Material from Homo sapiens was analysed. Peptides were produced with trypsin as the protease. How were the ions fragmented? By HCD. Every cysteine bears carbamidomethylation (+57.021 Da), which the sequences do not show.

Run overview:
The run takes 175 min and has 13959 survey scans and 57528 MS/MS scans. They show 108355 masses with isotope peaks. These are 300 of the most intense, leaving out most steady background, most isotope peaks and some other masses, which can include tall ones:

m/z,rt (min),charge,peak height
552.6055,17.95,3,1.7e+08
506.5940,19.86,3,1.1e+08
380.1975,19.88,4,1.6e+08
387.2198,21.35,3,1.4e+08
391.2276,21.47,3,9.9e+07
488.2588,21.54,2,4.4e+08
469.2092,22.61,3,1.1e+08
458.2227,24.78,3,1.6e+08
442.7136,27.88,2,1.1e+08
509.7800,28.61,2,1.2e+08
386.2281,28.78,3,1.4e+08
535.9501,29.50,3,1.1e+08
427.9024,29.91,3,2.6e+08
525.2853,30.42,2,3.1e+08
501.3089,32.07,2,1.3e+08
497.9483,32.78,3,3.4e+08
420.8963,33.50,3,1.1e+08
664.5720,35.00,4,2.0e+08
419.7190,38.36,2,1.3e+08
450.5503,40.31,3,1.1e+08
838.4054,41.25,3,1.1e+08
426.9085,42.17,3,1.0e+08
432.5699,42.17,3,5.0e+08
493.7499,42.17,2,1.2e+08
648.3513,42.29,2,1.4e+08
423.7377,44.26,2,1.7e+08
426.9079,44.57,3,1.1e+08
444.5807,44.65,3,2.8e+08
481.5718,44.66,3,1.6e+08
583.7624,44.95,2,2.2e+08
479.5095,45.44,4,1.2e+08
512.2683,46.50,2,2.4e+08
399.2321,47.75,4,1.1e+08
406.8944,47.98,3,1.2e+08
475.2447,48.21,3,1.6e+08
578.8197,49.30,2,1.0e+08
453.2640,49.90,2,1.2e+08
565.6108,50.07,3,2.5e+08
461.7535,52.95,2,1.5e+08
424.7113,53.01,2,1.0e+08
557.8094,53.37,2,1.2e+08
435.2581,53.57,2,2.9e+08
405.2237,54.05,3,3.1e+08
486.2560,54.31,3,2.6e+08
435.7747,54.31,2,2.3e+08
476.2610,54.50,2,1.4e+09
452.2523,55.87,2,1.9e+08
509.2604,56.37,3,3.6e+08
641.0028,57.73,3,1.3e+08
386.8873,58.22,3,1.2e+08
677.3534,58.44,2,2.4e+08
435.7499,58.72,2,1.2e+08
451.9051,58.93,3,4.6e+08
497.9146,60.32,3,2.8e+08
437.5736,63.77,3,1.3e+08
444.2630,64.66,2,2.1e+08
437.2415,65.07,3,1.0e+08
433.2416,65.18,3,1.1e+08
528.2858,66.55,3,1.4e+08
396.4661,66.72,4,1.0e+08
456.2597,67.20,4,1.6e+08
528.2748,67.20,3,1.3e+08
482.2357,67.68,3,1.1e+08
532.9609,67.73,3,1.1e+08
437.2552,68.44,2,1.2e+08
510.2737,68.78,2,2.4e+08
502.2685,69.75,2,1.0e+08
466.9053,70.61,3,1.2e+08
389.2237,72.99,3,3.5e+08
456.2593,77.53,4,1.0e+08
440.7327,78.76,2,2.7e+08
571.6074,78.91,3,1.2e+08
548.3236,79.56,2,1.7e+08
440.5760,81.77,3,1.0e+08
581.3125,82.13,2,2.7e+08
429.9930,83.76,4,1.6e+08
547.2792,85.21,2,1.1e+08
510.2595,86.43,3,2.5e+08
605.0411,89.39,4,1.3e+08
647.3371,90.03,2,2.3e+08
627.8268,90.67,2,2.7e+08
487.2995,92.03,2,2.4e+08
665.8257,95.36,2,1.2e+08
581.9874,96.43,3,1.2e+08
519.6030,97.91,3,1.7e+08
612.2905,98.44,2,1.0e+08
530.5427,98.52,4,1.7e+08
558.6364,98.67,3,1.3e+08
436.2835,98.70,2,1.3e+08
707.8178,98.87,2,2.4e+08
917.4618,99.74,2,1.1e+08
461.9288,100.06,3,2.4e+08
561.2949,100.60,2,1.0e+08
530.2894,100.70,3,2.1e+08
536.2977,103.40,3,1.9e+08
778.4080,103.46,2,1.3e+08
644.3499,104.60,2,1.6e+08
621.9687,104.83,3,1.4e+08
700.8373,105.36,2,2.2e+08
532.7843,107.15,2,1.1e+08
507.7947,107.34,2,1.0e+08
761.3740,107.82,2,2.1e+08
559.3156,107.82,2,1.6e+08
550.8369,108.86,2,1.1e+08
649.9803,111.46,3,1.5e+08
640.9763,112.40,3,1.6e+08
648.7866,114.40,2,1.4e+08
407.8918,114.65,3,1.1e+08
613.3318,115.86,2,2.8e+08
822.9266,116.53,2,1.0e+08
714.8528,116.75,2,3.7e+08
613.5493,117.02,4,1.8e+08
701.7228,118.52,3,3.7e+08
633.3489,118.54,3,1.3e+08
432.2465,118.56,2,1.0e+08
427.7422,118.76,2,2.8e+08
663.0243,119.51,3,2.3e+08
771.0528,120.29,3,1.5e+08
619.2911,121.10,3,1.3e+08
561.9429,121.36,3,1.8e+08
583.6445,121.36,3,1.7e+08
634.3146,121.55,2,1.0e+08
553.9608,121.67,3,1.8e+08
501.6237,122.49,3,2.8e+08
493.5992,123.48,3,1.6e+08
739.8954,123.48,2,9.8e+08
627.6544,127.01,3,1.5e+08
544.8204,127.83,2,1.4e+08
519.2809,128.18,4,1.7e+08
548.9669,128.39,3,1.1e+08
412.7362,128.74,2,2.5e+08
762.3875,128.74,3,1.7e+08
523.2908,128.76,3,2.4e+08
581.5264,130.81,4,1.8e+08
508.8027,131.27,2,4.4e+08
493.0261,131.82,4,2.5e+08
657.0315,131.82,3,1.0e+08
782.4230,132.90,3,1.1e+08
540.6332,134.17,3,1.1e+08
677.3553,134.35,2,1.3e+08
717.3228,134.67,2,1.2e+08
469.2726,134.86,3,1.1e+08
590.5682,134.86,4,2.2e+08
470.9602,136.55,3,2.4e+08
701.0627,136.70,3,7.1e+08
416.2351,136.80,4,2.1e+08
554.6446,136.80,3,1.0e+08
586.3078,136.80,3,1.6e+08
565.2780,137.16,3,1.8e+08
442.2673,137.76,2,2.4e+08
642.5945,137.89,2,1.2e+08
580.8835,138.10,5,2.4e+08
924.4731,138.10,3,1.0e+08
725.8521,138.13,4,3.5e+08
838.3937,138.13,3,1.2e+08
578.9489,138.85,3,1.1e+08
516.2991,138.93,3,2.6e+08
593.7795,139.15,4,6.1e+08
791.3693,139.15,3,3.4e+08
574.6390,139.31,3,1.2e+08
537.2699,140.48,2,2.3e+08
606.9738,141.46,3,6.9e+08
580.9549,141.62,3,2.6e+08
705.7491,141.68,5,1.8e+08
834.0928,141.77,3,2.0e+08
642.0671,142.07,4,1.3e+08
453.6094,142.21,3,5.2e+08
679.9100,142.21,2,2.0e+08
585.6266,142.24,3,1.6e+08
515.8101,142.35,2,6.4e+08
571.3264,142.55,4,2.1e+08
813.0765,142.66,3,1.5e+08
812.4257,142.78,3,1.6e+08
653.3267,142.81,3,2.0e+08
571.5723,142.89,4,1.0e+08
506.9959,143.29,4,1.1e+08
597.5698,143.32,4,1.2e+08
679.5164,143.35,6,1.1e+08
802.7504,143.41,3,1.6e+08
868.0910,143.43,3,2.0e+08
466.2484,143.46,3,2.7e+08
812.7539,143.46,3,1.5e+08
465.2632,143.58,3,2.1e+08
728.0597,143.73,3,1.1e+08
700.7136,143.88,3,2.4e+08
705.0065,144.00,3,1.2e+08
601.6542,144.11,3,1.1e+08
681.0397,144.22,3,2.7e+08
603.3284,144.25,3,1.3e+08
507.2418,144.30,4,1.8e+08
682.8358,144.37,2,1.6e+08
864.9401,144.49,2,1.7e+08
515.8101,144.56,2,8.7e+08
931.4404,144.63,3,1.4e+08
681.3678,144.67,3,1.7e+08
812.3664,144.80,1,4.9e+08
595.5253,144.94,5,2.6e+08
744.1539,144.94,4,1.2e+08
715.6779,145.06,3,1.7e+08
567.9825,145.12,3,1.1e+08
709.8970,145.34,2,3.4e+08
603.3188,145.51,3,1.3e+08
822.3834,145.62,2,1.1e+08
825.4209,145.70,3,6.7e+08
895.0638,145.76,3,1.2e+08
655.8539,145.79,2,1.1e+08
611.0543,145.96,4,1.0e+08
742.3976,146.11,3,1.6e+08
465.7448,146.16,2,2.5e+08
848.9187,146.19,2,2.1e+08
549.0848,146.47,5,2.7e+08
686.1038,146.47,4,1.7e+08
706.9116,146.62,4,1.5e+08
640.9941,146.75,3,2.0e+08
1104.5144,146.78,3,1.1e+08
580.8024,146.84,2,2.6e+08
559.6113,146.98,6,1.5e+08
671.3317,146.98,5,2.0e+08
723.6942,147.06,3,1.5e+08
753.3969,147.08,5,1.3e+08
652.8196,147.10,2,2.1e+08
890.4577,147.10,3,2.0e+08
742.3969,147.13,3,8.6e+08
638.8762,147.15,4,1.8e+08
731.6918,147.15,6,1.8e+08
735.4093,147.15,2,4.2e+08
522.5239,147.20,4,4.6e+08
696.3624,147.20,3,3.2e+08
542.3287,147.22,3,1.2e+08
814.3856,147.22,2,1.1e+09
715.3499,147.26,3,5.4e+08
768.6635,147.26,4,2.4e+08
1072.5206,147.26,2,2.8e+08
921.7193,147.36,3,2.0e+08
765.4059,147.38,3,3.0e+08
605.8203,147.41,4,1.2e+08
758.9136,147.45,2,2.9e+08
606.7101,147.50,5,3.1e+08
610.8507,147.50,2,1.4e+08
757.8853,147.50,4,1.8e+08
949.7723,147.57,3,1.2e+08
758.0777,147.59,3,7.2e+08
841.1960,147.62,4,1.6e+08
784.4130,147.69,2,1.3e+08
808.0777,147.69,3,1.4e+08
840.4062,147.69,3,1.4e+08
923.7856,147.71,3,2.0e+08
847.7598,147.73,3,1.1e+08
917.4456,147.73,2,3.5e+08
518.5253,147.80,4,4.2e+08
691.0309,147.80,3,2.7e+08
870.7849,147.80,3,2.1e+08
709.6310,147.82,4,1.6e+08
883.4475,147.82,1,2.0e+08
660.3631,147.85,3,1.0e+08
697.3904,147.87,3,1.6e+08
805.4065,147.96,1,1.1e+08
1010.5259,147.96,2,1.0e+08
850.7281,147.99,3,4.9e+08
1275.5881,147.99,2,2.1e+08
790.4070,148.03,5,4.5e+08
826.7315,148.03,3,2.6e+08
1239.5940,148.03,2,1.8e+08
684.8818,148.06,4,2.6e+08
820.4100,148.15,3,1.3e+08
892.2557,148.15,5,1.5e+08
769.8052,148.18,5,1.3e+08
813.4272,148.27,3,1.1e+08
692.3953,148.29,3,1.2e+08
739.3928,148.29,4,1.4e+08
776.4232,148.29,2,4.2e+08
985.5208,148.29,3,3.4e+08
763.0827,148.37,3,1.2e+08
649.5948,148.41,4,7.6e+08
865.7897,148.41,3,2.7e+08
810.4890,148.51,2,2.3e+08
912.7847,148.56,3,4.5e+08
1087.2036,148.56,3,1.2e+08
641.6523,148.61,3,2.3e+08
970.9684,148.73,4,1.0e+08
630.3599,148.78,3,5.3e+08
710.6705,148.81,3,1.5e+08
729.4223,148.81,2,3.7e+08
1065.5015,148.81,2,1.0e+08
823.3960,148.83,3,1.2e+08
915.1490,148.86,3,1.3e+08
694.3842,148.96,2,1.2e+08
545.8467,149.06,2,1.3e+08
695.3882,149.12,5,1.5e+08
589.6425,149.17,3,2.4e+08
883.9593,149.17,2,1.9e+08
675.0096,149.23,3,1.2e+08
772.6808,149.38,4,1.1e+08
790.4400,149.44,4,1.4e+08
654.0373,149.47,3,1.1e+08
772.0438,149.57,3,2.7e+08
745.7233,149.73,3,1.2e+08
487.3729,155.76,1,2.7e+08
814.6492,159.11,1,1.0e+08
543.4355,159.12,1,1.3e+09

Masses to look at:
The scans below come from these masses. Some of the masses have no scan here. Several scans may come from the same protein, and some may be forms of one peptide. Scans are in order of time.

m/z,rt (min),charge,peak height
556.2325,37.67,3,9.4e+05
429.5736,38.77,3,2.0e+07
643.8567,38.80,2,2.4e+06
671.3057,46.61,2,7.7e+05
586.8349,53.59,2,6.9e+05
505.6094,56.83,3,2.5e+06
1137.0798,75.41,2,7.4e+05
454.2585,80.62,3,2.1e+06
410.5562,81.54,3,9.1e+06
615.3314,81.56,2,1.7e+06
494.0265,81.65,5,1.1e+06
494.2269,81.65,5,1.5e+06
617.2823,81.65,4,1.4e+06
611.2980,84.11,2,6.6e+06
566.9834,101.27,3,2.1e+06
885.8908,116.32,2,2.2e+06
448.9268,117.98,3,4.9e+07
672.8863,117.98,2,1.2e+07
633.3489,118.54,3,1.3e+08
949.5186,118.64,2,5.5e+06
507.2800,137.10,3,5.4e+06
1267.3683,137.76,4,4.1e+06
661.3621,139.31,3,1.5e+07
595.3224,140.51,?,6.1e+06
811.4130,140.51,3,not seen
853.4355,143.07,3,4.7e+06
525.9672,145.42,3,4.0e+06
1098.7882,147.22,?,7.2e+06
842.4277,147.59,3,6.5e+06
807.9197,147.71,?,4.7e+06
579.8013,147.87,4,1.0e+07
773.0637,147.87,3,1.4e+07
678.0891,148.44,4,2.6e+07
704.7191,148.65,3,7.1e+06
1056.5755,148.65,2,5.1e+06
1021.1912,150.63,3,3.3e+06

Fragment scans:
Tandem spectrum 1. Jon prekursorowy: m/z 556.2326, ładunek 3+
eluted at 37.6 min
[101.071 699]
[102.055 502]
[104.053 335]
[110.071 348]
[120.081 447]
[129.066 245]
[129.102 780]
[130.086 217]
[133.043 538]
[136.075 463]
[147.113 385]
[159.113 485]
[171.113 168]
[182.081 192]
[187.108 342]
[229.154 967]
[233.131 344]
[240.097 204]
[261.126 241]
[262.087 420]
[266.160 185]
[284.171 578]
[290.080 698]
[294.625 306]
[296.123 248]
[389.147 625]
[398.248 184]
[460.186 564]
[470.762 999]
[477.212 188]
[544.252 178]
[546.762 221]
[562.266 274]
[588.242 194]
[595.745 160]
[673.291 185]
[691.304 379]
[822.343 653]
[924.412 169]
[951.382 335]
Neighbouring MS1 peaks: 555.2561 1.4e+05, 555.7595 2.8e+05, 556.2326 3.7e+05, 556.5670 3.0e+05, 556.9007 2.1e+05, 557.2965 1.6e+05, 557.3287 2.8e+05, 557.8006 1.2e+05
Sequence: CEVAQQEMEYDHK
Estimated probability: 0.99
From: Cysteine desulfurase (NFS1, Q9Y697)
Peak labels: 101.071 (immonium Q), 102.055 (immonium E), 104.053 (immonium M), 110.071 (immonium H), 129.102 (y1-H2O), 130.086 (y1-NH3), 133.043 (a1), 136.075 (immonium Y), 147.113 (y1), 171.113 (int VA), 262.087 (a2), 266.160 (y2-H2O), 284.171 (y2), 290.080 (b2), 389.147 (b3), 460.186 (b4), 544.252 (y4-H2O), 562.266 (y4), 588.242 (b5), 595.745 (y9-NH3²⁺), 673.291 (y5-H2O), 691.304 (y5), 822.343 (y6), 951.382 (y7)

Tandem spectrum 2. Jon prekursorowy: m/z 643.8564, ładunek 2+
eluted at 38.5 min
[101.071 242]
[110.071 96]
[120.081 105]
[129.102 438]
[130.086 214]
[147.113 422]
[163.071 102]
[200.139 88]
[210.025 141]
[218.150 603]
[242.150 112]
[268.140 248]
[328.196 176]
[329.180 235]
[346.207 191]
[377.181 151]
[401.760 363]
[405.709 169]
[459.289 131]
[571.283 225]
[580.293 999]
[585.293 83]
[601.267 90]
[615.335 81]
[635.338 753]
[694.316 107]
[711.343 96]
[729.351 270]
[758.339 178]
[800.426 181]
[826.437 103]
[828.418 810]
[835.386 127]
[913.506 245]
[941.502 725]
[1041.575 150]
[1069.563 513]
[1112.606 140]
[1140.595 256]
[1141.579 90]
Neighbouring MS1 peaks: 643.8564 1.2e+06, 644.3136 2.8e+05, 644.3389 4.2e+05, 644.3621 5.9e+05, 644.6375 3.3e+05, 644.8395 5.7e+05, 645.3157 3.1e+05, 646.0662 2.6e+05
Sequence: RIEGEGSVLQAK
Estimated probability: 0.99
From: Major vault protein (MVP, Q14764)
Peak labels: 101.071 (immonium Q), 129.102 (y1-H2O), 130.086 (y1-NH3), 147.113 (y1), 200.139 (y2-H2O), 218.150 (y2), 242.150 (int LQ), 328.196 (y3-H2O), 329.180 (y3-NH3), 346.207 (y3), 405.709 (b8-H2O²⁺), 459.289 (y4), 585.293 (b5), 635.338 (precursor-NH3²⁺), 711.343 (b7-H2O), 729.351 (b7), 800.426 (a8), 828.418 (b8), 913.506 (a9), 941.502 (b9), 1069.563 (b10), 1112.606 (a11), 1140.595 (b11)

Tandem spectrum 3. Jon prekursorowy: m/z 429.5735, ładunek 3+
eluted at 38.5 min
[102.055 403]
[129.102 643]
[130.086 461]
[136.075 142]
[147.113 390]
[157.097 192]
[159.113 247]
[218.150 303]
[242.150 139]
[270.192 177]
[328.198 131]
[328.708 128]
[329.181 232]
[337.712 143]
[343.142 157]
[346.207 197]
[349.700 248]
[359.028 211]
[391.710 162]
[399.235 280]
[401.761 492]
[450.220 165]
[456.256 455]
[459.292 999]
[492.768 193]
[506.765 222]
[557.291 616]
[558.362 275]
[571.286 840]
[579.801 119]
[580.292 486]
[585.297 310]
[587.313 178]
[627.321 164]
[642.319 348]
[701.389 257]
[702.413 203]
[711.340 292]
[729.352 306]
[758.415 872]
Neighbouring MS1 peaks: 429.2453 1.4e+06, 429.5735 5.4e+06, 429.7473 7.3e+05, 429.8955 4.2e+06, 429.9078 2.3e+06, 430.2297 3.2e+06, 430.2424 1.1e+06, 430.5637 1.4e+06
Same neutral mass as scan 2, at another charge and at about the same time. Shared peaks include that scan's b5, b7, y1, y2, y3 and y4.
Sequence: RIEGEGSVLQAK
Estimated probability: 0.99
From: Major vault protein (MVP, Q14764)
Peak labels: 102.055 (immonium E), 129.102 (y1-H2O), 130.086 (y1-NH3), 147.113 (y1), 218.150 (y2), 242.150 (int LQ), 270.192 (b2), 328.198 (y3-H2O), 329.181 (y3-NH3), 346.207 (y3), 399.235 (b3), 456.256 (b4), 459.292 (y4), 557.291 (y11-NH3²⁺), 558.362 (y5), 585.297 (b5), 642.319 (b6), 702.413 (y7), 711.340 (b7-H2O), 729.352 (b7)

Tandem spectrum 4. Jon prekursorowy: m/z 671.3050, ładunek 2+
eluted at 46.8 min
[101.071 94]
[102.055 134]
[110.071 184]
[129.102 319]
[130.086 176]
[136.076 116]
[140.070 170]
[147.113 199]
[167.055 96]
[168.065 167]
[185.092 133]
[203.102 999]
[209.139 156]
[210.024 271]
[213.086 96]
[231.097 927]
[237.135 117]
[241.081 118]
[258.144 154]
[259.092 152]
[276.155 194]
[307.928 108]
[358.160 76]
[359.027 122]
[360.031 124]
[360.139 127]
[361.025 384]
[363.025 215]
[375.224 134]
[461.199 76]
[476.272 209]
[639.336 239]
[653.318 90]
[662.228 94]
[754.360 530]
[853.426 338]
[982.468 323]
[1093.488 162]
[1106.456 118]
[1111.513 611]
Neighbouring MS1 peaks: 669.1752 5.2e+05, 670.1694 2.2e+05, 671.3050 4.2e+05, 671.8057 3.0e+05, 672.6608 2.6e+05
Sequence: TEEEVDYTVEK
Estimated probability: 0.99
From: Cysteine desulfurase (NFS1, Q9Y697)
Peak labels: 102.055 (immonium E), 129.102 (y1-H2O), 130.086 (y1-NH3), 136.076 (immonium Y), 147.113 (y1), 203.102 (a2), 213.086 (b2-H2O), 231.097 (b2), 241.081 (int EE-H2O), 258.144 (y2-H2O), 259.092 (int EE), 276.155 (y2), 358.160 (int EEV), 360.139 (b3), 375.224 (y3), 476.272 (y4), 639.336 (y5), 754.360 (y6), 853.426 (y7), 982.468 (y8), 1111.513 (y9)

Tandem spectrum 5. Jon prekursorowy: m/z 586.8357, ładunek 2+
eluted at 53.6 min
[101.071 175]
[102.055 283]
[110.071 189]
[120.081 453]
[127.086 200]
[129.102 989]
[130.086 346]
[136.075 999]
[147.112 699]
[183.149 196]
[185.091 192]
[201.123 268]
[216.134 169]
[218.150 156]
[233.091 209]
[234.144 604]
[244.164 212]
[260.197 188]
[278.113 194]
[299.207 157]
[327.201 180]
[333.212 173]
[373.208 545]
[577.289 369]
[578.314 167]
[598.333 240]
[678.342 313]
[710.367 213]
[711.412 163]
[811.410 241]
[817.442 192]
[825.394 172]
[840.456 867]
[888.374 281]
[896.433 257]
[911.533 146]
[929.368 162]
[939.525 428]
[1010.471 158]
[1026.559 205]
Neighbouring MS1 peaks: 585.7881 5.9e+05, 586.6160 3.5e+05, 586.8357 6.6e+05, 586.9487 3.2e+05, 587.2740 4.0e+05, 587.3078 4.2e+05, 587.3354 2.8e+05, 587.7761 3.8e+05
Sequence: RAQLELEVSK
Estimated probability: 0.99
From: Major vault protein (MVP, Q14764)
Peak labels: 101.071 (immonium Q), 102.055 (immonium E), 129.102 (y1-H2O), 130.086 (y1-NH3), 147.112 (y1), 216.134 (y2-H2O), 234.144 (y2), 333.212 (y3), 598.333 (b5), 711.412 (b6), 840.456 (b7), 911.533 (a8), 939.525 (b8), 1026.559 (b9)

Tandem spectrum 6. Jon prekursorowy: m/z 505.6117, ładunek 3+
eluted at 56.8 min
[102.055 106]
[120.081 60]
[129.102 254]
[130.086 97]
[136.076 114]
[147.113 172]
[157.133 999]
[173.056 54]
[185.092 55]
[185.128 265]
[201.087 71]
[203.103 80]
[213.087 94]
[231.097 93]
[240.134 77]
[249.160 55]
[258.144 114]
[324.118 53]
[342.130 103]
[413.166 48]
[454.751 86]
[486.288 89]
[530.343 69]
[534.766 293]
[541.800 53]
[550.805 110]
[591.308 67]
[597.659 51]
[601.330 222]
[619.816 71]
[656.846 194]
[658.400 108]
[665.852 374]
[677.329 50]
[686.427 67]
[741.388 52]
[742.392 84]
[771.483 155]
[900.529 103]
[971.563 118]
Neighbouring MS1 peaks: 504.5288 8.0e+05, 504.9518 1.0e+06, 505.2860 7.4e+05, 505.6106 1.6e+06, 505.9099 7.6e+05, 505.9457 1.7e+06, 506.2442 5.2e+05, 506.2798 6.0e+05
Sequence: AIETEAELQRVQK
Estimated probability: 0.99
From: Major vault protein (MVP, Q14764)
Peak labels: 102.055 (immonium E), 129.102 (y1-H2O), 130.086 (y1-NH3), 147.113 (y1), 157.133 (a2), 185.128 (b2), 201.087 (int EA), 203.103 (int ET-CO), 213.087 (int ET-H2O), 231.097 (int ET), 258.144 (y2-NH3), 486.288 (y8²⁺), 530.343 (y4), 541.800 (y9-H2O²⁺), 550.805 (y9²⁺), 601.330 (y10²⁺), 656.846 (y11-H2O²⁺), 658.400 (y5), 665.852 (y11²⁺), 771.483 (y6), 900.529 (y7), 971.563 (y8)

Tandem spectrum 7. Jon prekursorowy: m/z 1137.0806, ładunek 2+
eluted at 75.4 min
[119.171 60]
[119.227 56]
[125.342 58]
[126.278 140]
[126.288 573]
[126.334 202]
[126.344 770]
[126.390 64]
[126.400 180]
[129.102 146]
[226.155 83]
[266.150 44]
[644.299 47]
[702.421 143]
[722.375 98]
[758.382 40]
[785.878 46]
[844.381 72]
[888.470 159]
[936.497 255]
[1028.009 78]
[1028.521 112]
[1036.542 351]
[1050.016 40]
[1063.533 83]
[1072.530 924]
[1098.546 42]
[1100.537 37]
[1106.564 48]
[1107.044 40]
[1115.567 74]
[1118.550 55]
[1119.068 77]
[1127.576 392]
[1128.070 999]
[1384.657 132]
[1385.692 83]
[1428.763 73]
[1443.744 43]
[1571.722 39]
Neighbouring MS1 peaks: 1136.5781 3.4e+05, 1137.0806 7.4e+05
Sequence: AEAESRAEAARIEGEGSVLQAK as its M+1 isotope
Estimated probability: 0.90
From: Major vault protein (MVP, Q14764)
Peak labels: 129.102 (y1-H2O), 644.299 (b6), 702.421 (y7), 785.878 (b15²⁺), 844.381 (b8), 888.470 (y9), 936.497 (y18²⁺), 1028.009 (b20²⁺), 1036.542 (y20²⁺), 1063.533 (b21²⁺), 1127.576 (precursor-H2O²⁺), 1128.070 (precursor-NH3²⁺), 1384.657 (b13), 1428.763 (y14)

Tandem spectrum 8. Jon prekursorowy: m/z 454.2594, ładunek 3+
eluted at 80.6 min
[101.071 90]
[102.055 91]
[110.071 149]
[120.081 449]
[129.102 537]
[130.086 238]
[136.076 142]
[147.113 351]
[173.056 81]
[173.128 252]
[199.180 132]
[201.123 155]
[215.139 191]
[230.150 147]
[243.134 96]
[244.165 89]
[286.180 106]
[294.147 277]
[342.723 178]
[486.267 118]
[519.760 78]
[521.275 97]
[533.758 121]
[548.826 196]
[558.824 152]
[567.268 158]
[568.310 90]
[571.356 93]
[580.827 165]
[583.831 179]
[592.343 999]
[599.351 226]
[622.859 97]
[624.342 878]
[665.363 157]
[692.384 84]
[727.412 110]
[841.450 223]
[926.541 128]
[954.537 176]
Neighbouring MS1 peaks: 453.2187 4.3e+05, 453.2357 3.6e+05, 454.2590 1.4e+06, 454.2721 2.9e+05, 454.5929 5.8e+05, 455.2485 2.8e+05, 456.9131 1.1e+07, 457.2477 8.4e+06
Sequence: LSERLIQNIM(+15.99)K
Estimated probability: 0.99
From: Cysteine desulfurase (NFS1, Q9Y697)
Peak labels: 101.071 (immonium Q), 102.055 (immonium E), 129.102 (y1-H2O), 130.086 (y1-NH3), 147.113 (y1), 173.128 (a2), 201.123 (b2), 230.150 (y2-CH4SO), 294.147 (y2), 486.267 (b4), 521.275 (y4), 548.826 (y9-CH4SO²⁺), 571.356 (a5), 580.827 (y9²⁺), 592.343 (y10-CH4SO²⁺), 599.351 (b5), 624.342 (y10²⁺), 926.541 (a8), 954.537 (b8)

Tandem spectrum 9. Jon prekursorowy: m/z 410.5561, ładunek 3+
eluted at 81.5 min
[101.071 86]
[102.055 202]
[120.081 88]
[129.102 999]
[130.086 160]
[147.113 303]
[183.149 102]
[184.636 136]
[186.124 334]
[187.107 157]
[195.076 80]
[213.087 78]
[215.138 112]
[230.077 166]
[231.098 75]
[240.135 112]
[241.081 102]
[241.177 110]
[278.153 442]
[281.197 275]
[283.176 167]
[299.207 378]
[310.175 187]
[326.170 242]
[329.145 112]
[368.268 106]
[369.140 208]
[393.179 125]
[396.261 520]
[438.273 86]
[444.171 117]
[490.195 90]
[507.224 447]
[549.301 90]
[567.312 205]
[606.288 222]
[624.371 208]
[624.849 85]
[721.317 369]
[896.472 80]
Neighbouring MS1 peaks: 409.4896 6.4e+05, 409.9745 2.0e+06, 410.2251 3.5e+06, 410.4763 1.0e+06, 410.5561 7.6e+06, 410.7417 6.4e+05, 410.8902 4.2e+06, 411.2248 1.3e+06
Sequence: GKIPLDVNDMK
Estimated probability: 0.99
From: Cysteine desulfurase (NFS1, Q9Y697)
Peak labels: 129.102 (y1-H2O), 130.086 (y1-NH3), 147.113 (y1), 186.124 (b2), 230.077 (int ND), 278.153 (y2), 281.197 (b3-H2O), 299.207 (b3), 326.170 (int PLD), 329.145 (int DVN), 368.268 (a4), 393.179 (y3), 396.261 (b4), 444.171 (int DVND), 490.195 (y4-NH3), 507.224 (y4), 606.288 (y5), 624.371 (b6), 721.317 (y6)

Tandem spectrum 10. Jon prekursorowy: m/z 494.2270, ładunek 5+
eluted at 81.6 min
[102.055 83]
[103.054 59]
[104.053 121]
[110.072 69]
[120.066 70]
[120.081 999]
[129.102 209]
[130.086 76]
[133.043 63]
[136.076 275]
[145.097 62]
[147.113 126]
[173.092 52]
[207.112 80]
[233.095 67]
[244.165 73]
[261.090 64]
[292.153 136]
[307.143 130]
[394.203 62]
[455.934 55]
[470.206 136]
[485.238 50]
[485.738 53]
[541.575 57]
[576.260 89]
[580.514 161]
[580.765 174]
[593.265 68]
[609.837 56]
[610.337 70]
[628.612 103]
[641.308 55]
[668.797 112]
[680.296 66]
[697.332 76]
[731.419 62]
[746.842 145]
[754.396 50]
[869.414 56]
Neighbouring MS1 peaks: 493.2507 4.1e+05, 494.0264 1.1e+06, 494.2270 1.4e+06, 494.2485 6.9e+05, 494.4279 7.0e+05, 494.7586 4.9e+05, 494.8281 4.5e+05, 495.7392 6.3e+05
Sequence: FSRGYESFGVHRCADGGLYCK as its M+1 isotope
Estimated probability: 0.90
From: 1,4-alpha-glucan-branching enzyme (GBE1, Q04446)
Peak labels: 102.055 (immonium E), 110.072 (immonium H), 120.081 (immonium F), 129.102 (y1-H2O), 130.086 (y1-NH3), 133.043 (immonium C(cam)), 136.076 (immonium Y), 147.113 (y1), 207.112 (a2), 307.143 (y2), 470.206 (y3), 576.260 (y15³⁺), 628.612 (b17³⁺), 668.797 (y11²⁺), 697.332 (y6), 746.842 (y13²⁺)

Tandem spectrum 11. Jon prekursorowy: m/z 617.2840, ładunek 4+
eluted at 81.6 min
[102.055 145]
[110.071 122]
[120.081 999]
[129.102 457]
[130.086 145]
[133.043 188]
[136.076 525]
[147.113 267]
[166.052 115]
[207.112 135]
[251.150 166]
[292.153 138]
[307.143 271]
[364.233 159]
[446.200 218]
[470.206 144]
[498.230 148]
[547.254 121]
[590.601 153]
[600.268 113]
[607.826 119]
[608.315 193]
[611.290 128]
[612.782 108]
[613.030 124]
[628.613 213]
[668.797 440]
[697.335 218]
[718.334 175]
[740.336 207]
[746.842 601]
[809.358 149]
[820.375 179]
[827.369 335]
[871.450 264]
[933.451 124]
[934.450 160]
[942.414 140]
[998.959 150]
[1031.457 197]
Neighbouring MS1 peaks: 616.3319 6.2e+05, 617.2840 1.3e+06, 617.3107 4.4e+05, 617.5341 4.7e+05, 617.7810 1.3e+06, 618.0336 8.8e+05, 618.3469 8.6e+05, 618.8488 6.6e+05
Sequence: FSRGYESFGVHRCADGGLYCK
Estimated probability: 0.99
From: 1,4-alpha-glucan-branching enzyme (GBE1, Q04446)
Peak labels: 102.055 (immonium E), 110.071 (immonium H), 120.081 (immonium F), 129.102 (y1-H2O), 130.086 (y1-NH3), 133.043 (immonium C(cam)), 136.076 (immonium Y), 147.113 (y1), 207.112 (a2), 307.143 (y2), 446.200 (y11³⁺), 470.206 (y3), 498.230 (y13³⁺), 547.254 (y14³⁺), 590.601 (b15³⁺), 600.268 (y10²⁺), 611.290 (b5), 612.782 (precursor-H2O⁴⁺), 613.030 (precursor-NH3⁴⁺), 628.613 (b17³⁺), 668.797 (y11²⁺), 697.335 (y6), 718.334 (y12²⁺), 740.336 (b6), 746.842 (y13²⁺), 809.358 (b7-H2O), 820.375 (y14²⁺), 827.369 (b7), 942.414 (b17²⁺), 998.959 (b18²⁺), 1031.457 (b9)

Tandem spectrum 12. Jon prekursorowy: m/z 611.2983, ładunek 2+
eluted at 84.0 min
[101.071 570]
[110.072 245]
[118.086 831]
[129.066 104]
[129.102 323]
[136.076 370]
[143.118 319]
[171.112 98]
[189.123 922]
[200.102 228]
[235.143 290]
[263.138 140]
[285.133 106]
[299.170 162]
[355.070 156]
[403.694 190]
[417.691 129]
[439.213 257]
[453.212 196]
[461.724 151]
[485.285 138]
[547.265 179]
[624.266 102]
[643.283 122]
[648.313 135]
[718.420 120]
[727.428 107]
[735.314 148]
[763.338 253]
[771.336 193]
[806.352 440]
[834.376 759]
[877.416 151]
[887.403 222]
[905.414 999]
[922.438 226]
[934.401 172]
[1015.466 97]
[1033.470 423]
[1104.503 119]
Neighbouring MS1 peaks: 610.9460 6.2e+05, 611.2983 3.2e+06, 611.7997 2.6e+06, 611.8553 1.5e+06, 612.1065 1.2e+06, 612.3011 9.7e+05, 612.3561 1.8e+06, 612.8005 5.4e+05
Sequence: VYFHTDAAQAV
Estimated probability: 0.99
From: Cysteine desulfurase (NFS1, Q9Y697)
Peak labels: 101.071 (immonium Q), 110.072 (immonium H), 118.086 (y1), 136.076 (immonium Y), 171.112 (y2-H2O), 189.123 (y2), 200.102 (int AQ), 235.143 (a2), 263.138 (b2), 285.133 (int FH), 299.170 (y3-H2O), 417.691 (b7²⁺), 453.212 (b8²⁺), 547.265 (b4), 648.313 (b5), 763.338 (b6), 834.376 (b7), 877.416 (a8), 887.403 (b8-H2O), 905.414 (b8), 1015.466 (b9-H2O), 1033.470 (b9), 1104.503 (b10)

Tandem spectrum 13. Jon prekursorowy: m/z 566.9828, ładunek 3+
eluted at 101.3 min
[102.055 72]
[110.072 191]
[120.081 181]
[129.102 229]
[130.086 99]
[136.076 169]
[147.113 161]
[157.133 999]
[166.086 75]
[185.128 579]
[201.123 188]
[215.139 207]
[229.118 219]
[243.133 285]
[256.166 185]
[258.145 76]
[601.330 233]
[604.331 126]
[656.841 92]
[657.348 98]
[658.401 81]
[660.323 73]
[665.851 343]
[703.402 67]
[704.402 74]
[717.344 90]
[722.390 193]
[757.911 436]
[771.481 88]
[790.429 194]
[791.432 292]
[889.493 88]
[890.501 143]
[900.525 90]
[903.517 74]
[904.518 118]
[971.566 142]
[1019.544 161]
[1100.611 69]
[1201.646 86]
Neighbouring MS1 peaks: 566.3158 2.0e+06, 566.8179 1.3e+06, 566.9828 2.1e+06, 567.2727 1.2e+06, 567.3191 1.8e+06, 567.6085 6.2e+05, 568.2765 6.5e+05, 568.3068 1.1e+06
Relative to scan 6, this peptide measures about 184.11 Da heavier. The peaks in common include that scan's b2, y1, y5, y6, y7, y8, y10²⁺ and y11²⁺.
Sequence: ALAIETEAELQRVQK
Estimated probability: 0.99
From: Major vault protein (MVP, Q14764)
Peak labels: 102.055 (immonium E), 129.102 (y1-H2O), 130.086 (y1-NH3), 147.113 (y1), 157.133 (a2), 185.128 (b2), 215.139 (int IE-CO), 243.133 (int IE), 256.166 (b3), 258.145 (y2-NH3), 601.330 (y10²⁺), 656.841 (y11-H2O²⁺), 657.348 (y11-H2O²⁺ 13C), 658.401 (y5), 665.851 (y11²⁺), 722.390 (y12²⁺), 757.911 (y13²⁺), 771.481 (y6), 900.525 (y7), 971.566 (y8), 1100.611 (y9), 1201.646 (y10)

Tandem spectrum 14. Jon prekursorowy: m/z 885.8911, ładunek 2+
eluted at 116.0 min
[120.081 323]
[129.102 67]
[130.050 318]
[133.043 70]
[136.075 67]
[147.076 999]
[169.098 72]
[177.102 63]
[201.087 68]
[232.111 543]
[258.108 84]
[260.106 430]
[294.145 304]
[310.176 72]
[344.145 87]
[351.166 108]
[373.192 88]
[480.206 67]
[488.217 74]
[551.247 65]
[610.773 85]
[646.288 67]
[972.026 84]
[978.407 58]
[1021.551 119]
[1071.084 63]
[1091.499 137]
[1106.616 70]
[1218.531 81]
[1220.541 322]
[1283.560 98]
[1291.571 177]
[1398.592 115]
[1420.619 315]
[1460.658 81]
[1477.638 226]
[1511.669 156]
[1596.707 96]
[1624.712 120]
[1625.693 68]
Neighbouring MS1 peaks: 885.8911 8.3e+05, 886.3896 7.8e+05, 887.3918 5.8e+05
Sequence: CVLDSCRSLEAEGFQ
Estimated probability: 0.99
From: Cysteine desulfurase (NFS1, Q9Y697)
Peak labels: 120.081 (immonium F), 130.050 (y1-NH3), 133.043 (a1), 147.076 (y1), 201.087 (int EA), 232.111 (a2), 258.108 (int AEG), 260.106 (b2), 294.145 (y2), 351.166 (y3), 373.192 (b3), 480.206 (y4), 488.217 (b4), 551.247 (y5), 610.773 (b10²⁺), 646.288 (b11²⁺), 978.407 (b8), 1091.499 (b9), 1220.541 (b10), 1283.560 (y11), 1291.571 (b11), 1398.592 (y12), 1420.619 (b12), 1477.638 (b13), 1511.669 (y13), 1596.707 (a14), 1624.712 (b14)

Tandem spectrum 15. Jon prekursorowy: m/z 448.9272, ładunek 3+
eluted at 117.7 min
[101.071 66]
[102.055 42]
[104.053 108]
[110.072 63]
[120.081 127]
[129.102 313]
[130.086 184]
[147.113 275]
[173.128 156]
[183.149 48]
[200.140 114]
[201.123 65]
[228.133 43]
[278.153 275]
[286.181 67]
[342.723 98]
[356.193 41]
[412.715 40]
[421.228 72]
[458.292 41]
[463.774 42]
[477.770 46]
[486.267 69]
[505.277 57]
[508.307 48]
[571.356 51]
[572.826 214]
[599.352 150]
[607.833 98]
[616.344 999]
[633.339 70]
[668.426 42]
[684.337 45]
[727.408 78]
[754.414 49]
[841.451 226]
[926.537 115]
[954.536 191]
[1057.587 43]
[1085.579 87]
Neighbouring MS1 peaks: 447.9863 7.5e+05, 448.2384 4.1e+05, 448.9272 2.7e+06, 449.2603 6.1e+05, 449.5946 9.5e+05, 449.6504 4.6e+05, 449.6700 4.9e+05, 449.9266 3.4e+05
Relative to scan 8, this peptide measures about 16.00 Da lighter. Shared peaks include scan 8's b2, b4, b5, b8 and y1. Moved by the same mass, divided by the ion's charge: scan 8's y2 to 278.153, y4 to 505.277, y9²⁺ to 572.826, y10²⁺ to 616.344.
Sequence: LSERLIQNIMK
Estimated probability: 0.99
From: Cysteine desulfurase (NFS1, Q9Y697)
Peak labels: 101.071 (immonium Q), 102.055 (immonium E), 104.053 (immonium M), 129.102 (y1-H2O), 130.086 (y1-NH3), 147.113 (y1), 173.128 (a2), 200.140 (int NI-CO), 201.123 (b2), 228.133 (int NI), 278.153 (y2), 356.193 (int IQN), 477.770 (b8²⁺), 486.267 (b4), 505.277 (y4), 508.307 (y8²⁺), 571.356 (a5), 572.826 (y9²⁺), 599.352 (b5), 607.833 (y10-NH3²⁺), 616.344 (y10²⁺), 633.339 (y5), 926.537 (a8), 954.536 (b8)

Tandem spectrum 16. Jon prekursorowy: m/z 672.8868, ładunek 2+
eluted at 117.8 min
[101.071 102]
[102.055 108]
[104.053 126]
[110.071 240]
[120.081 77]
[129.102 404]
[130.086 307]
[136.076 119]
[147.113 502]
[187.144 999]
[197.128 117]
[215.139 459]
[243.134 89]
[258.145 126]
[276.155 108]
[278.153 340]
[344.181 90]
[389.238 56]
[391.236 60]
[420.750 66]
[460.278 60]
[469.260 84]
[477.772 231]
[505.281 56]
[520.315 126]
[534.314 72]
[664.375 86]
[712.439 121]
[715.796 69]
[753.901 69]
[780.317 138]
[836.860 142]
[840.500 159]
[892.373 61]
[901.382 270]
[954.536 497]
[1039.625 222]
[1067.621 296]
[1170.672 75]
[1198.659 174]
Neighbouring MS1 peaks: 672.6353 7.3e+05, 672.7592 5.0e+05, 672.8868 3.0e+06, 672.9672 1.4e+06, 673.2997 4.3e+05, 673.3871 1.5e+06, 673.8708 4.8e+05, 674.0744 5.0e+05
Same neutral mass as scan 15, at another charge and at about the same time. The peaks in common include that scan's b8, b8²⁺, y1, y2 and y4.
Sequence: LSERLIQNIMK
Estimated probability: 0.99
From: Cysteine desulfurase (NFS1, Q9Y697)
Peak labels: 101.071 (immonium Q), 102.055 (immonium E), 104.053 (immonium M), 129.102 (y1-H2O), 130.086 (y1-NH3), 147.113 (y1), 278.153 (y2), 391.236 (y3), 420.750 (b7²⁺), 469.260 (b8-NH3²⁺), 477.772 (b8²⁺), 505.281 (y4), 534.314 (b9²⁺), 664.375 (precursor-NH3²⁺), 712.439 (b6), 840.500 (b7), 954.536 (b8), 1039.625 (a9), 1067.621 (b9), 1170.672 (a10), 1198.659 (b10)

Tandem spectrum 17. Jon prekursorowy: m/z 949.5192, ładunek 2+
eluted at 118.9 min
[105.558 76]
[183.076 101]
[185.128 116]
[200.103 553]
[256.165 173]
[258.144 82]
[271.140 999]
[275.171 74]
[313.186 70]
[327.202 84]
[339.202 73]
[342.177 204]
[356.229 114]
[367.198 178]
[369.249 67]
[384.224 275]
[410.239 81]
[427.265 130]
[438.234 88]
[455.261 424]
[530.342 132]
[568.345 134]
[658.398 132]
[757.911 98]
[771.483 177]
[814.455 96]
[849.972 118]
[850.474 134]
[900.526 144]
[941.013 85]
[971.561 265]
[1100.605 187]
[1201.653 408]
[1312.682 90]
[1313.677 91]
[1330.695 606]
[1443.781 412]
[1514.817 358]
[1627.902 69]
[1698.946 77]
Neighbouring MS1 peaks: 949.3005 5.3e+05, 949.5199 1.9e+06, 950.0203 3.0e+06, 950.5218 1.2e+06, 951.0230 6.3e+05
Compared with scan 13, this peptide measures about 199.10 Da heavier. Shared peaks include that scan's y5, y6, y7, y8, y9, y10 and y13²⁺. Moved by the same mass: that scan's b2 to 384.224 (b4 here), b3 to 455.261 (b5 here).
Sequence: AQALAIETEAELQRVQK
Estimated probability: 0.99
From: Major vault protein (MVP, Q14764)
Peak labels: 183.076 (b2-NH3), 185.128 (int AL), 200.103 (b2), 256.165 (int ALA), 258.144 (y2-NH3), 271.140 (b3), 275.171 (y2), 313.186 (int QAL), 356.229 (y3-H2O), 367.198 (b4-NH3), 369.249 (int ALAI), 384.224 (b4), 427.265 (a5), 438.234 (b5-NH3), 455.261 (b5), 530.342 (y4), 568.345 (b6), 658.398 (y5), 757.911 (y13²⁺), 771.483 (y6), 814.455 (y14²⁺), 849.972 (y15²⁺), 850.474 (y15²⁺ 13C), 900.526 (y7), 941.013 (precursor-NH3²⁺), 971.561 (y8), 1100.605 (y9), 1201.653 (y10), 1312.682 (y11-H2O), 1313.677 (y11-NH3), 1330.695 (y11), 1443.781 (y12), 1514.817 (y13), 1627.902 (y14), 1698.946 (y15)

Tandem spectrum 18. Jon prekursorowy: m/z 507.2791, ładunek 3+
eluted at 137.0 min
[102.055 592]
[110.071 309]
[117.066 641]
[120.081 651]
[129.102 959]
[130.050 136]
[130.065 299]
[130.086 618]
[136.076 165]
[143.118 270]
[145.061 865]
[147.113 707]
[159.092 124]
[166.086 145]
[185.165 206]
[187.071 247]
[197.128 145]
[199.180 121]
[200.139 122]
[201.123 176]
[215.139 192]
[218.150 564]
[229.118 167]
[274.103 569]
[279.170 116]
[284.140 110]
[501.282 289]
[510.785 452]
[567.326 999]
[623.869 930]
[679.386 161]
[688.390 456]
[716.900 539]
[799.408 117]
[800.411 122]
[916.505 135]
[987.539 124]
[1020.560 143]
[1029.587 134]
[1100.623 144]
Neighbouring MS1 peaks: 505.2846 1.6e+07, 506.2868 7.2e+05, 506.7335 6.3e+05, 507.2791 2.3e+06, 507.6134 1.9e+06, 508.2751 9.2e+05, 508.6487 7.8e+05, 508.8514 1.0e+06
Sequence: SGEILYRISPWAK
Estimated probability: 0.99
From: 1,4-alpha-glucan-branching enzyme (GBE1, Q04446)
Peak labels: 102.055 (immonium E), 117.066 (a2), 129.102 (y1-H2O), 130.086 (y1-NH3), 136.076 (immonium Y), 145.061 (b2), 147.113 (y1), 159.092 (immonium W), 187.071 (int GE), 200.139 (y2-H2O), 201.123 (y2-NH3), 218.150 (y2), 274.103 (b3), 284.140 (int PW), 501.282 (y4), 510.785 (y8²⁺), 567.326 (y9²⁺), 623.869 (y10²⁺), 679.386 (y11-H2O²⁺), 688.390 (y11²⁺), 716.900 (y12²⁺), 1020.560 (y8)

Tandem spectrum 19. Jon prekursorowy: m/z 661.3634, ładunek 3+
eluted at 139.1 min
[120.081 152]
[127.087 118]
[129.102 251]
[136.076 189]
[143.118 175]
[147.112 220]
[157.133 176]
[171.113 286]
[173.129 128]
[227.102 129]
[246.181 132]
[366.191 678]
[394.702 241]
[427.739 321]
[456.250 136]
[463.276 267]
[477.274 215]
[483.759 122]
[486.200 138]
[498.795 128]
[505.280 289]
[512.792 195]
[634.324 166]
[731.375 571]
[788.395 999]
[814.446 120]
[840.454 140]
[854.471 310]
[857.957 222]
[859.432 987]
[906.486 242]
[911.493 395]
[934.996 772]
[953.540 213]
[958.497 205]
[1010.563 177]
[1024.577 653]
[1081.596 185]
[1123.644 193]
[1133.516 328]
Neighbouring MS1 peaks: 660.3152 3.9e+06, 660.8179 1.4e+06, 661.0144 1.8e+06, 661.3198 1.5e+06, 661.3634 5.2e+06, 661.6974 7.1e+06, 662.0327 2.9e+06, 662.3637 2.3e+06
Sequence: IGPSTIRDLAVAGPEMQVK
Estimated probability: 0.99
From: Major vault protein (MVP, Q14764)
Peak labels: 129.102 (y1-H2O), 143.118 (a2), 147.112 (y1), 171.113 (b2), 227.102 (int PE), 246.181 (y2), 366.191 (y6²⁺), 394.702 (y7²⁺), 456.250 (b5), 477.274 (b9²⁺), 486.200 (int PEMQ), 505.280 (y4), 512.792 (b10²⁺), 634.324 (y5), 731.375 (y6), 788.395 (y7), 814.446 (y15²⁺), 840.454 (b8), 857.957 (y16²⁺), 859.432 (y8), 906.486 (y17²⁺), 934.996 (y18²⁺), 953.540 (b9), 958.497 (y9), 1024.577 (b10), 1123.644 (b11)

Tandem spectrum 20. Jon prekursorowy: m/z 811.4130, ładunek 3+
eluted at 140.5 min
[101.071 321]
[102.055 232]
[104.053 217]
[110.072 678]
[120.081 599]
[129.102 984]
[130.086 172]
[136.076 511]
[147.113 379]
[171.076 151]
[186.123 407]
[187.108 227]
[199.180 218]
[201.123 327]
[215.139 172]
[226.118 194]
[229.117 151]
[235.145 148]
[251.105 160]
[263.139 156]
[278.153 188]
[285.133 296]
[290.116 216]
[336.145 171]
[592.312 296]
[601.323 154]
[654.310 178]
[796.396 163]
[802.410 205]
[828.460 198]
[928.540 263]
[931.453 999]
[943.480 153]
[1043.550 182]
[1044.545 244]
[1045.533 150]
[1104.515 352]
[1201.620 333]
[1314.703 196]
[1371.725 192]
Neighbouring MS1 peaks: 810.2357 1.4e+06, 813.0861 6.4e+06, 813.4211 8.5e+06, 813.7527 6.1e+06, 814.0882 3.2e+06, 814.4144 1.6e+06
Sequence: VYFHTDAAQAVGKIPLDVNDMK
Estimated probability: 0.90
From: Cysteine desulfurase (NFS1, Q9Y697)
Peak labels: 101.071 (immonium Q), 104.053 (immonium M), 110.072 (immonium H), 120.081 (immonium F), 129.102 (y1-H2O), 130.086 (y1-NH3), 136.076 (immonium Y), 147.113 (y1), 186.123 (int GK), 201.123 (int LD-CO), 229.117 (int LD), 235.145 (a2), 263.139 (b2), 278.153 (y2), 285.133 (int FH), 654.310 (int PLDVND), 931.453 (y8), 943.480 (y18²⁺), 1044.545 (y9), 1104.515 (b10)

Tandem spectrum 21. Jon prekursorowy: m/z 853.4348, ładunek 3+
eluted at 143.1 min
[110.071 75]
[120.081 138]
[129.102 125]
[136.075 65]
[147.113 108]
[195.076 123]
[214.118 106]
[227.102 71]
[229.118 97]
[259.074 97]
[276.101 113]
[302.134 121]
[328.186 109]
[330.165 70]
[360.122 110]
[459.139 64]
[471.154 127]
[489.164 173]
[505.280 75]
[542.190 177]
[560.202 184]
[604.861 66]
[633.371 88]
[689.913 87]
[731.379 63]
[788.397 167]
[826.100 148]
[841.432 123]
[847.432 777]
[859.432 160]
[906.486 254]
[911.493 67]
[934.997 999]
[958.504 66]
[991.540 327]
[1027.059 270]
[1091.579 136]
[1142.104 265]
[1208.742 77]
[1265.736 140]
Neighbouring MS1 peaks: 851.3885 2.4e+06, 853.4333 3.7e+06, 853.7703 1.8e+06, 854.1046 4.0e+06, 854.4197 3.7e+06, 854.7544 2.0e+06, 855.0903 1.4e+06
Compared with scan 19, the neutral mass is about 576.21 Da heavier. Shared peaks include that scan's y1, y4, y6, y7, y8, y9, y17²⁺ and y18²⁺.
Sequence: QM(+15.99)TEAIGPSTIRDLAVAGPEMQVK
Estimated probability: 0.99
From: Major vault protein (MVP, Q14764)
Peak labels: 129.102 (y1-H2O), 147.113 (y1), 227.102 (int PE), 229.118 (int DL), 259.074 (b2-NH3), 276.101 (b2), 302.134 (int TEA), 360.122 (b3-NH3), 489.164 (b4-NH3), 505.280 (y4), 560.202 (b5-NH3), 731.379 (y6), 788.397 (y7), 847.432 (precursor-H2O³⁺), 859.432 (y8), 906.486 (y17²⁺), 934.997 (y18²⁺), 958.504 (y9), 991.540 (y19²⁺), 1027.059 (y20²⁺), 1091.579 (y21²⁺), 1142.104 (y22²⁺)

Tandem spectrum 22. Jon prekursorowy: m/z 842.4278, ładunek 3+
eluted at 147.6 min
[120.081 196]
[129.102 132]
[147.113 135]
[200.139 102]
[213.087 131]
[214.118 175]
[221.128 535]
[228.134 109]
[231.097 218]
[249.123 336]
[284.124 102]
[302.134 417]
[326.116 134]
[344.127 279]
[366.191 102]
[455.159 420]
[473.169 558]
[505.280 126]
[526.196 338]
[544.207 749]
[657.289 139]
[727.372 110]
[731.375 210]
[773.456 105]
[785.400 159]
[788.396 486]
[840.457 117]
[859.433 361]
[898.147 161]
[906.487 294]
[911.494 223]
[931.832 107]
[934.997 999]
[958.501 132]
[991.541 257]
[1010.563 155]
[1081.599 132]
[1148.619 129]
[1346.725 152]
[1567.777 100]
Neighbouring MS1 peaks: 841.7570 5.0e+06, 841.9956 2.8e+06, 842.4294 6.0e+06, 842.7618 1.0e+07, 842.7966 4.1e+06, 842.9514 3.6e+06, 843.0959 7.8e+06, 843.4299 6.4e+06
Compared with scan 21, the neutral mass is about 33.02 Da lighter. Recurring here: that scan's y4, y6, y7, y8, y9, y17²⁺, y18²⁺ and y19²⁺.
Sequence: (-17.03)-QMTEAIGPSTIRDLAVAGPEMQVK
Estimated probability: 0.90
From: Major vault protein (MVP, Q14764)
Peak labels: 129.102 (y1-H2O), 147.113 (y1), 200.139 (int QV-CO), 213.087 (int TE-H2O), 228.134 (int QV), 231.097 (int TE), 284.124 (int GPE), 302.134 (int TEA), 326.116 (b3-H2O), 344.127 (b3), 366.191 (y6²⁺), 455.159 (b4-H2O), 473.169 (b4), 505.280 (y4), 526.196 (b5-H2O), 544.207 (b5), 657.289 (b6), 731.375 (y6), 788.396 (y7), 859.433 (y8), 906.487 (y17²⁺), 934.997 (y18²⁺), 958.501 (y9), 991.541 (y19²⁺), 1567.777 (b15)

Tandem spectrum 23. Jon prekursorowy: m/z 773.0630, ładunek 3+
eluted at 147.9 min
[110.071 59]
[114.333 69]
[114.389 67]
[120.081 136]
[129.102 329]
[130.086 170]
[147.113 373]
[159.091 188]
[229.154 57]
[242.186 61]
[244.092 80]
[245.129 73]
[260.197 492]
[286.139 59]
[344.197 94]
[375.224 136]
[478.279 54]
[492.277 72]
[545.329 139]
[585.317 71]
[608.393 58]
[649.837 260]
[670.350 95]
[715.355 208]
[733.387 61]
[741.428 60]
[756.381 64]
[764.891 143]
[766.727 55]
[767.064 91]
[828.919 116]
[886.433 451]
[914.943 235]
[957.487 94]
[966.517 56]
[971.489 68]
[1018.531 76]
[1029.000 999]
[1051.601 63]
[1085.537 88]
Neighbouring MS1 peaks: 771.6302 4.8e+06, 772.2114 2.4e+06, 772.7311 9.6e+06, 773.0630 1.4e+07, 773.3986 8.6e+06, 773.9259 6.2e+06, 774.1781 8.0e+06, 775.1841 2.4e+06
Sequence: RLREMSPLWEMVQDGIDLK as its M+1 isotope
Estimated probability: 0.99
From: Cysteine desulfurase (NFS1, Q9Y697)
Peak labels: 129.102 (y1-H2O), 130.086 (y1-NH3), 147.113 (y1), 159.091 (immonium W), 242.186 (y2-H2O), 244.092 (int QD), 260.197 (y2), 286.139 (int DGI), 375.224 (y3), 492.277 (b8²⁺), 545.329 (y5), 585.317 (b9²⁺), 649.837 (b10²⁺), 715.355 (b11²⁺), 756.381 (b6-NH3), 764.891 (b12²⁺), 766.727 (precursor-H2O³⁺), 767.064 (precursor-NH3³⁺), 828.919 (b13²⁺), 886.433 (b14²⁺), 914.943 (b15²⁺), 966.517 (b8-NH3), 971.489 (b16²⁺), 1018.531 (y9), 1029.000 (b17²⁺), 1085.537 (b18²⁺)

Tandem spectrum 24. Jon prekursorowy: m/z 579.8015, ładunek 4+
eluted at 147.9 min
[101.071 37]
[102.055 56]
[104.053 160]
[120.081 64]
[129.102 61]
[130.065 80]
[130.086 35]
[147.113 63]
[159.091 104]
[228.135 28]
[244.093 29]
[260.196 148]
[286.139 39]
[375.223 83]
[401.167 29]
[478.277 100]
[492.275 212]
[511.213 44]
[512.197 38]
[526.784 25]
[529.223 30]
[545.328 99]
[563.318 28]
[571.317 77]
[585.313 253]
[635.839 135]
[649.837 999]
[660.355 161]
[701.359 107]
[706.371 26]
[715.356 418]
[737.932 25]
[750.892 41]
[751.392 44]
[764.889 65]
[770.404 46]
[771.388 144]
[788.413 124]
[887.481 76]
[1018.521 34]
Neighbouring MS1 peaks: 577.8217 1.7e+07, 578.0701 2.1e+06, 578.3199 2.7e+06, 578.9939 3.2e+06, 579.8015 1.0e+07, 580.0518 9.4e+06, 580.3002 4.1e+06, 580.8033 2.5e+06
Sequence: RLREMSPLWEMVQDGIDLK
Estimated probability: 0.99
From: Cysteine desulfurase (NFS1, Q9Y697)
Peak labels: 101.071 (immonium Q), 102.055 (immonium E), 104.053 (immonium M), 129.102 (y1-H2O), 130.086 (y1-NH3), 147.113 (y1), 159.091 (immonium W), 228.135 (int VQ), 244.093 (int QD), 260.196 (y2), 286.139 (int DGI), 375.223 (y3), 401.167 (int DGID), 492.275 (b8²⁺), 545.328 (y5), 585.313 (b9²⁺), 649.837 (b10²⁺), 660.355 (y6), 715.356 (b11²⁺), 764.889 (b12²⁺), 770.404 (y7-H2O), 771.388 (y7-NH3), 788.413 (y7), 887.481 (y8), 1018.521 (y9)

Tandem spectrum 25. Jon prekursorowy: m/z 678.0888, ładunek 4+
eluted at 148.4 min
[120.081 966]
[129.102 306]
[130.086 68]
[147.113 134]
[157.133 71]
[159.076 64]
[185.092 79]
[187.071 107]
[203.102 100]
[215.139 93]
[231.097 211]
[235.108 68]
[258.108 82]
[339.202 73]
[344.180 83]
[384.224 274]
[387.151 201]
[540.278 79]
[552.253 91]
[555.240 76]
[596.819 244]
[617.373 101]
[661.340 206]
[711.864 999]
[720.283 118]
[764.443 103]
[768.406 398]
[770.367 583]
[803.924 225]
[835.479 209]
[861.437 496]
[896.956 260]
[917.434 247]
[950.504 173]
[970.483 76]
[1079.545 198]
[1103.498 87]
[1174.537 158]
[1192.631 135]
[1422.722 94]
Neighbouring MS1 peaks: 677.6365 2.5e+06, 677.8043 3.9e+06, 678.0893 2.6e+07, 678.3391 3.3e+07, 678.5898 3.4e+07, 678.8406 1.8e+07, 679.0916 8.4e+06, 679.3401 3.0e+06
Sequence: no peptide assigned

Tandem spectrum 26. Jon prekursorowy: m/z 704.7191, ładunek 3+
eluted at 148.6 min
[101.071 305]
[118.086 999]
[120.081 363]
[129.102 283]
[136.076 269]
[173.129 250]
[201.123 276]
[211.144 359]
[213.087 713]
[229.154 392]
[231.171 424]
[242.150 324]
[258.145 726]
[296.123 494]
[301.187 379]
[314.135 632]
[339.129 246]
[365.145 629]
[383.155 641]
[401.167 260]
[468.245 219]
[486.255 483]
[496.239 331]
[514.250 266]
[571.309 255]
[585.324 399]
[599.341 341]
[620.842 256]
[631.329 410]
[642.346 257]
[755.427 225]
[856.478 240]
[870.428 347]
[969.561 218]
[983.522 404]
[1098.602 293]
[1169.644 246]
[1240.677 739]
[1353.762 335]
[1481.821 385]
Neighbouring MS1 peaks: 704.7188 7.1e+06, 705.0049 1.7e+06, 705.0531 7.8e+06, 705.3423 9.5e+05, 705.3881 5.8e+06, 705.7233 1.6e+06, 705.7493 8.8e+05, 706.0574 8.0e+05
Sequence: SGIIDLKELEAAIQPDTSLV
Estimated probability: 0.99
From: Cysteine desulfurase (NFS1, Q9Y697)
Peak labels: 101.071 (immonium Q), 118.086 (y1), 173.129 (int SL-CO), 201.123 (int SL), 213.087 (int PD), 231.171 (y2), 242.150 (int IQ), 258.145 (b3), 296.123 (int PDT-H2O), 314.135 (int PDT), 401.167 (int PDTS), 468.245 (b5-H2O), 486.255 (b5), 514.250 (int PDTSL), 585.324 (b11²⁺), 599.341 (b6), 620.842 (b12²⁺), 631.329 (y6), 856.478 (b8), 969.561 (b9), 1098.602 (b10), 1169.644 (b11), 1240.677 (b12), 1353.762 (b13), 1481.821 (b14)

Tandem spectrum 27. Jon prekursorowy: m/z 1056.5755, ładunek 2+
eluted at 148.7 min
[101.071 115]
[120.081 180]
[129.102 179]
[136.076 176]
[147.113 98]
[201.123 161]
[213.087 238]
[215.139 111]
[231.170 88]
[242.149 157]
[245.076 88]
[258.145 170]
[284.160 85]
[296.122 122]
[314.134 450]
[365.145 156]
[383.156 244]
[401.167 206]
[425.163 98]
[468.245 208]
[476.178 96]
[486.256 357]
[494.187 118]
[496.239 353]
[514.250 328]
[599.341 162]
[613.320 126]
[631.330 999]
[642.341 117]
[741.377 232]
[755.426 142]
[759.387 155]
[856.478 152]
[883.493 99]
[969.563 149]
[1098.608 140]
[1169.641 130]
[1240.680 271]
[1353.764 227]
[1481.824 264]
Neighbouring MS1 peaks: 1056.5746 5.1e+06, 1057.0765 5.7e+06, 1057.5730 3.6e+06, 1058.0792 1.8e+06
Same neutral mass as scan 26, in a different charge state and at about the same time. Shared peaks include that scan's b9, b10, b11, b12, b13, b14, y2 and y6.
Sequence: SGIIDLKELEAAIQPDTSLV
Estimated probability: 0.99
From: Cysteine desulfurase (NFS1, Q9Y697)
Peak labels: 101.071 (immonium Q), 201.123 (int SL), 213.087 (int PD), 231.170 (y2), 242.149 (int IQ), 258.145 (b3), 296.122 (int PDT-H2O), 314.134 (int PDT), 401.167 (int PDTS), 468.245 (b5-H2O), 486.256 (b5), 514.250 (int PDTSL), 599.341 (b6), 613.320 (y6-H2O), 631.330 (y6), 741.377 (y7-H2O), 759.387 (y7), 856.478 (b8), 969.563 (b9), 1098.608 (b10), 1169.641 (b11), 1240.680 (b12), 1353.764 (b13), 1481.824 (b14)

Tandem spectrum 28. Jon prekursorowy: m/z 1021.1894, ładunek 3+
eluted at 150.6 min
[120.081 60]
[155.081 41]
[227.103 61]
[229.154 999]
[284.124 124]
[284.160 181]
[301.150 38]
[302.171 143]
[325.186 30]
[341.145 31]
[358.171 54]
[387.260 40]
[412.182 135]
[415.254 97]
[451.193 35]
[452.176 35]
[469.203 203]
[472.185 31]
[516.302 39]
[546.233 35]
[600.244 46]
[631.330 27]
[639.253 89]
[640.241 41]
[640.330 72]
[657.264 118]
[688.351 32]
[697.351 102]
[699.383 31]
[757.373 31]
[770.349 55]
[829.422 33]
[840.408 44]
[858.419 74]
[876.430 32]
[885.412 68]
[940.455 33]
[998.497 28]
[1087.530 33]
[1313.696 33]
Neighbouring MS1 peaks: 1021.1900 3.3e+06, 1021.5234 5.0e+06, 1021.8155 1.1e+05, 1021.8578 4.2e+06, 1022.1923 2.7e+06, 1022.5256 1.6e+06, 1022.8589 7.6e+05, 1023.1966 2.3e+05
Sequence: STLITDGSTPINLFNTAFGLLGMGPEGQPL
Estimated probability: 0.90
From: Major vault protein (MVP, Q14764)
Peak labels: 120.081 (immonium F), 155.081 (int GP), 227.103 (int PE), 229.154 (y2), 284.124 (int GPE), 284.160 (b3-H2O), 302.171 (b3), 325.186 (int PIN), 341.145 (int GPEG), 387.260 (a4), 412.182 (int PEGQ), 415.254 (b4), 516.302 (b5), 631.330 (b6), 640.330 (y6), 688.351 (b7), 697.351 (y7), 699.383 (int PINLFN), 757.373 (b8-H2O), 858.419 (b9-H2O), 876.430 (b9), 885.412 (y9), 998.497 (y10), 1313.696 (b13)

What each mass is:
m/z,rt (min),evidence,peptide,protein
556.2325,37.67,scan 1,CEVAQQEMEYDHK,NFS1
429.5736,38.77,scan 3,RIEGEGSVLQAK,MVP
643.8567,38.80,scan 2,RIEGEGSVLQAK,MVP
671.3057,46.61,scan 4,TEEEVDYTVEK,NFS1
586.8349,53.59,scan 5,RAQLELEVSK,MVP
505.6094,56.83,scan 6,AIETEAELQRVQK,MVP
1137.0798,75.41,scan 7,AEAESRAEAARIEGEGSVLQAK as its M+1 isotope,MVP
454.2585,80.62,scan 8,LSERLIQNIM(+15.99)K,NFS1
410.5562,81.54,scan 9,GKIPLDVNDMK,NFS1
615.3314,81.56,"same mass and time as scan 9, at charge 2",GKIPLDVNDMK,NFS1
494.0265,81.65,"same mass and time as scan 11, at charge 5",FSRGYESFGVHRCADGGLYCK,GBE1
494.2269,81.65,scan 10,FSRGYESFGVHRCADGGLYCK as its M+1 isotope,GBE1
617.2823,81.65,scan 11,FSRGYESFGVHRCADGGLYCK,GBE1
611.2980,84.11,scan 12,VYFHTDAAQAV,NFS1
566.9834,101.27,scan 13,ALAIETEAELQRVQK,MVP
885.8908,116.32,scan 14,CVLDSCRSLEAEGFQ,NFS1
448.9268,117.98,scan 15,LSERLIQNIMK,NFS1
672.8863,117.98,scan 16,LSERLIQNIMK,NFS1
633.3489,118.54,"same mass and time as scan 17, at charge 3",AQALAIETEAELQRVQK,MVP
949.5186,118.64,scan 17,AQALAIETEAELQRVQK,MVP
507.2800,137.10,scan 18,SGEILYRISPWAK,GBE1
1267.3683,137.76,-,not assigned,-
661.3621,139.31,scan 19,IGPSTIRDLAVAGPEMQVK,MVP
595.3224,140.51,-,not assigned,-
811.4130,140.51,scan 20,VYFHTDAAQAVGKIPLDVNDMK,NFS1
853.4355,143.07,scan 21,QM(+15.99)TEAIGPSTIRDLAVAGPEMQVK,MVP
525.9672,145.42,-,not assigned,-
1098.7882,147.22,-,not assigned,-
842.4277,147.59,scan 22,(-17.03)-QMTEAIGPSTIRDLAVAGPEMQVK,MVP
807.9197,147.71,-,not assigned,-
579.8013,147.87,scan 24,RLREMSPLWEMVQDGIDLK,NFS1
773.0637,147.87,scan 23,RLREMSPLWEMVQDGIDLK as its M+1 isotope,NFS1
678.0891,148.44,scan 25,not assigned,-
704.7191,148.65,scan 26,SGIIDLKELEAAIQPDTSLV,NFS1
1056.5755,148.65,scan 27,SGIIDLKELEAAIQPDTSLV,NFS1
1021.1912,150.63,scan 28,STLITDGSTPINLFNTAFGLLGMGPEGQPL,MVP

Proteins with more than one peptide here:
- Scans 1, 4, 8, 9, 12, 14, 15, 16, 20, 23, 24, 26 and 27: 9 peptides of Cysteine desulfurase (NFS1, Q9Y697). These scans cover residues 158-172, 181-200, 227-248, 308-320, 325-335, 415-425 and 432-450 of its 457 residues.
- Scans 2, 3, 5, 6, 7, 13, 17, 19, 21, 22 and 28: 9 peptides of Major vault protein (MVP, Q14764). These scans cover residues 724-745, 748-764, 774-783, 797-820 and 829-858 of its 893 residues.
- Scans 10, 11 and 18: 2 peptides of 1,4-alpha-glucan-branching enzyme (GBE1, Q04446). These scans cover residues 69-89 and 150-162 of its 702 residues.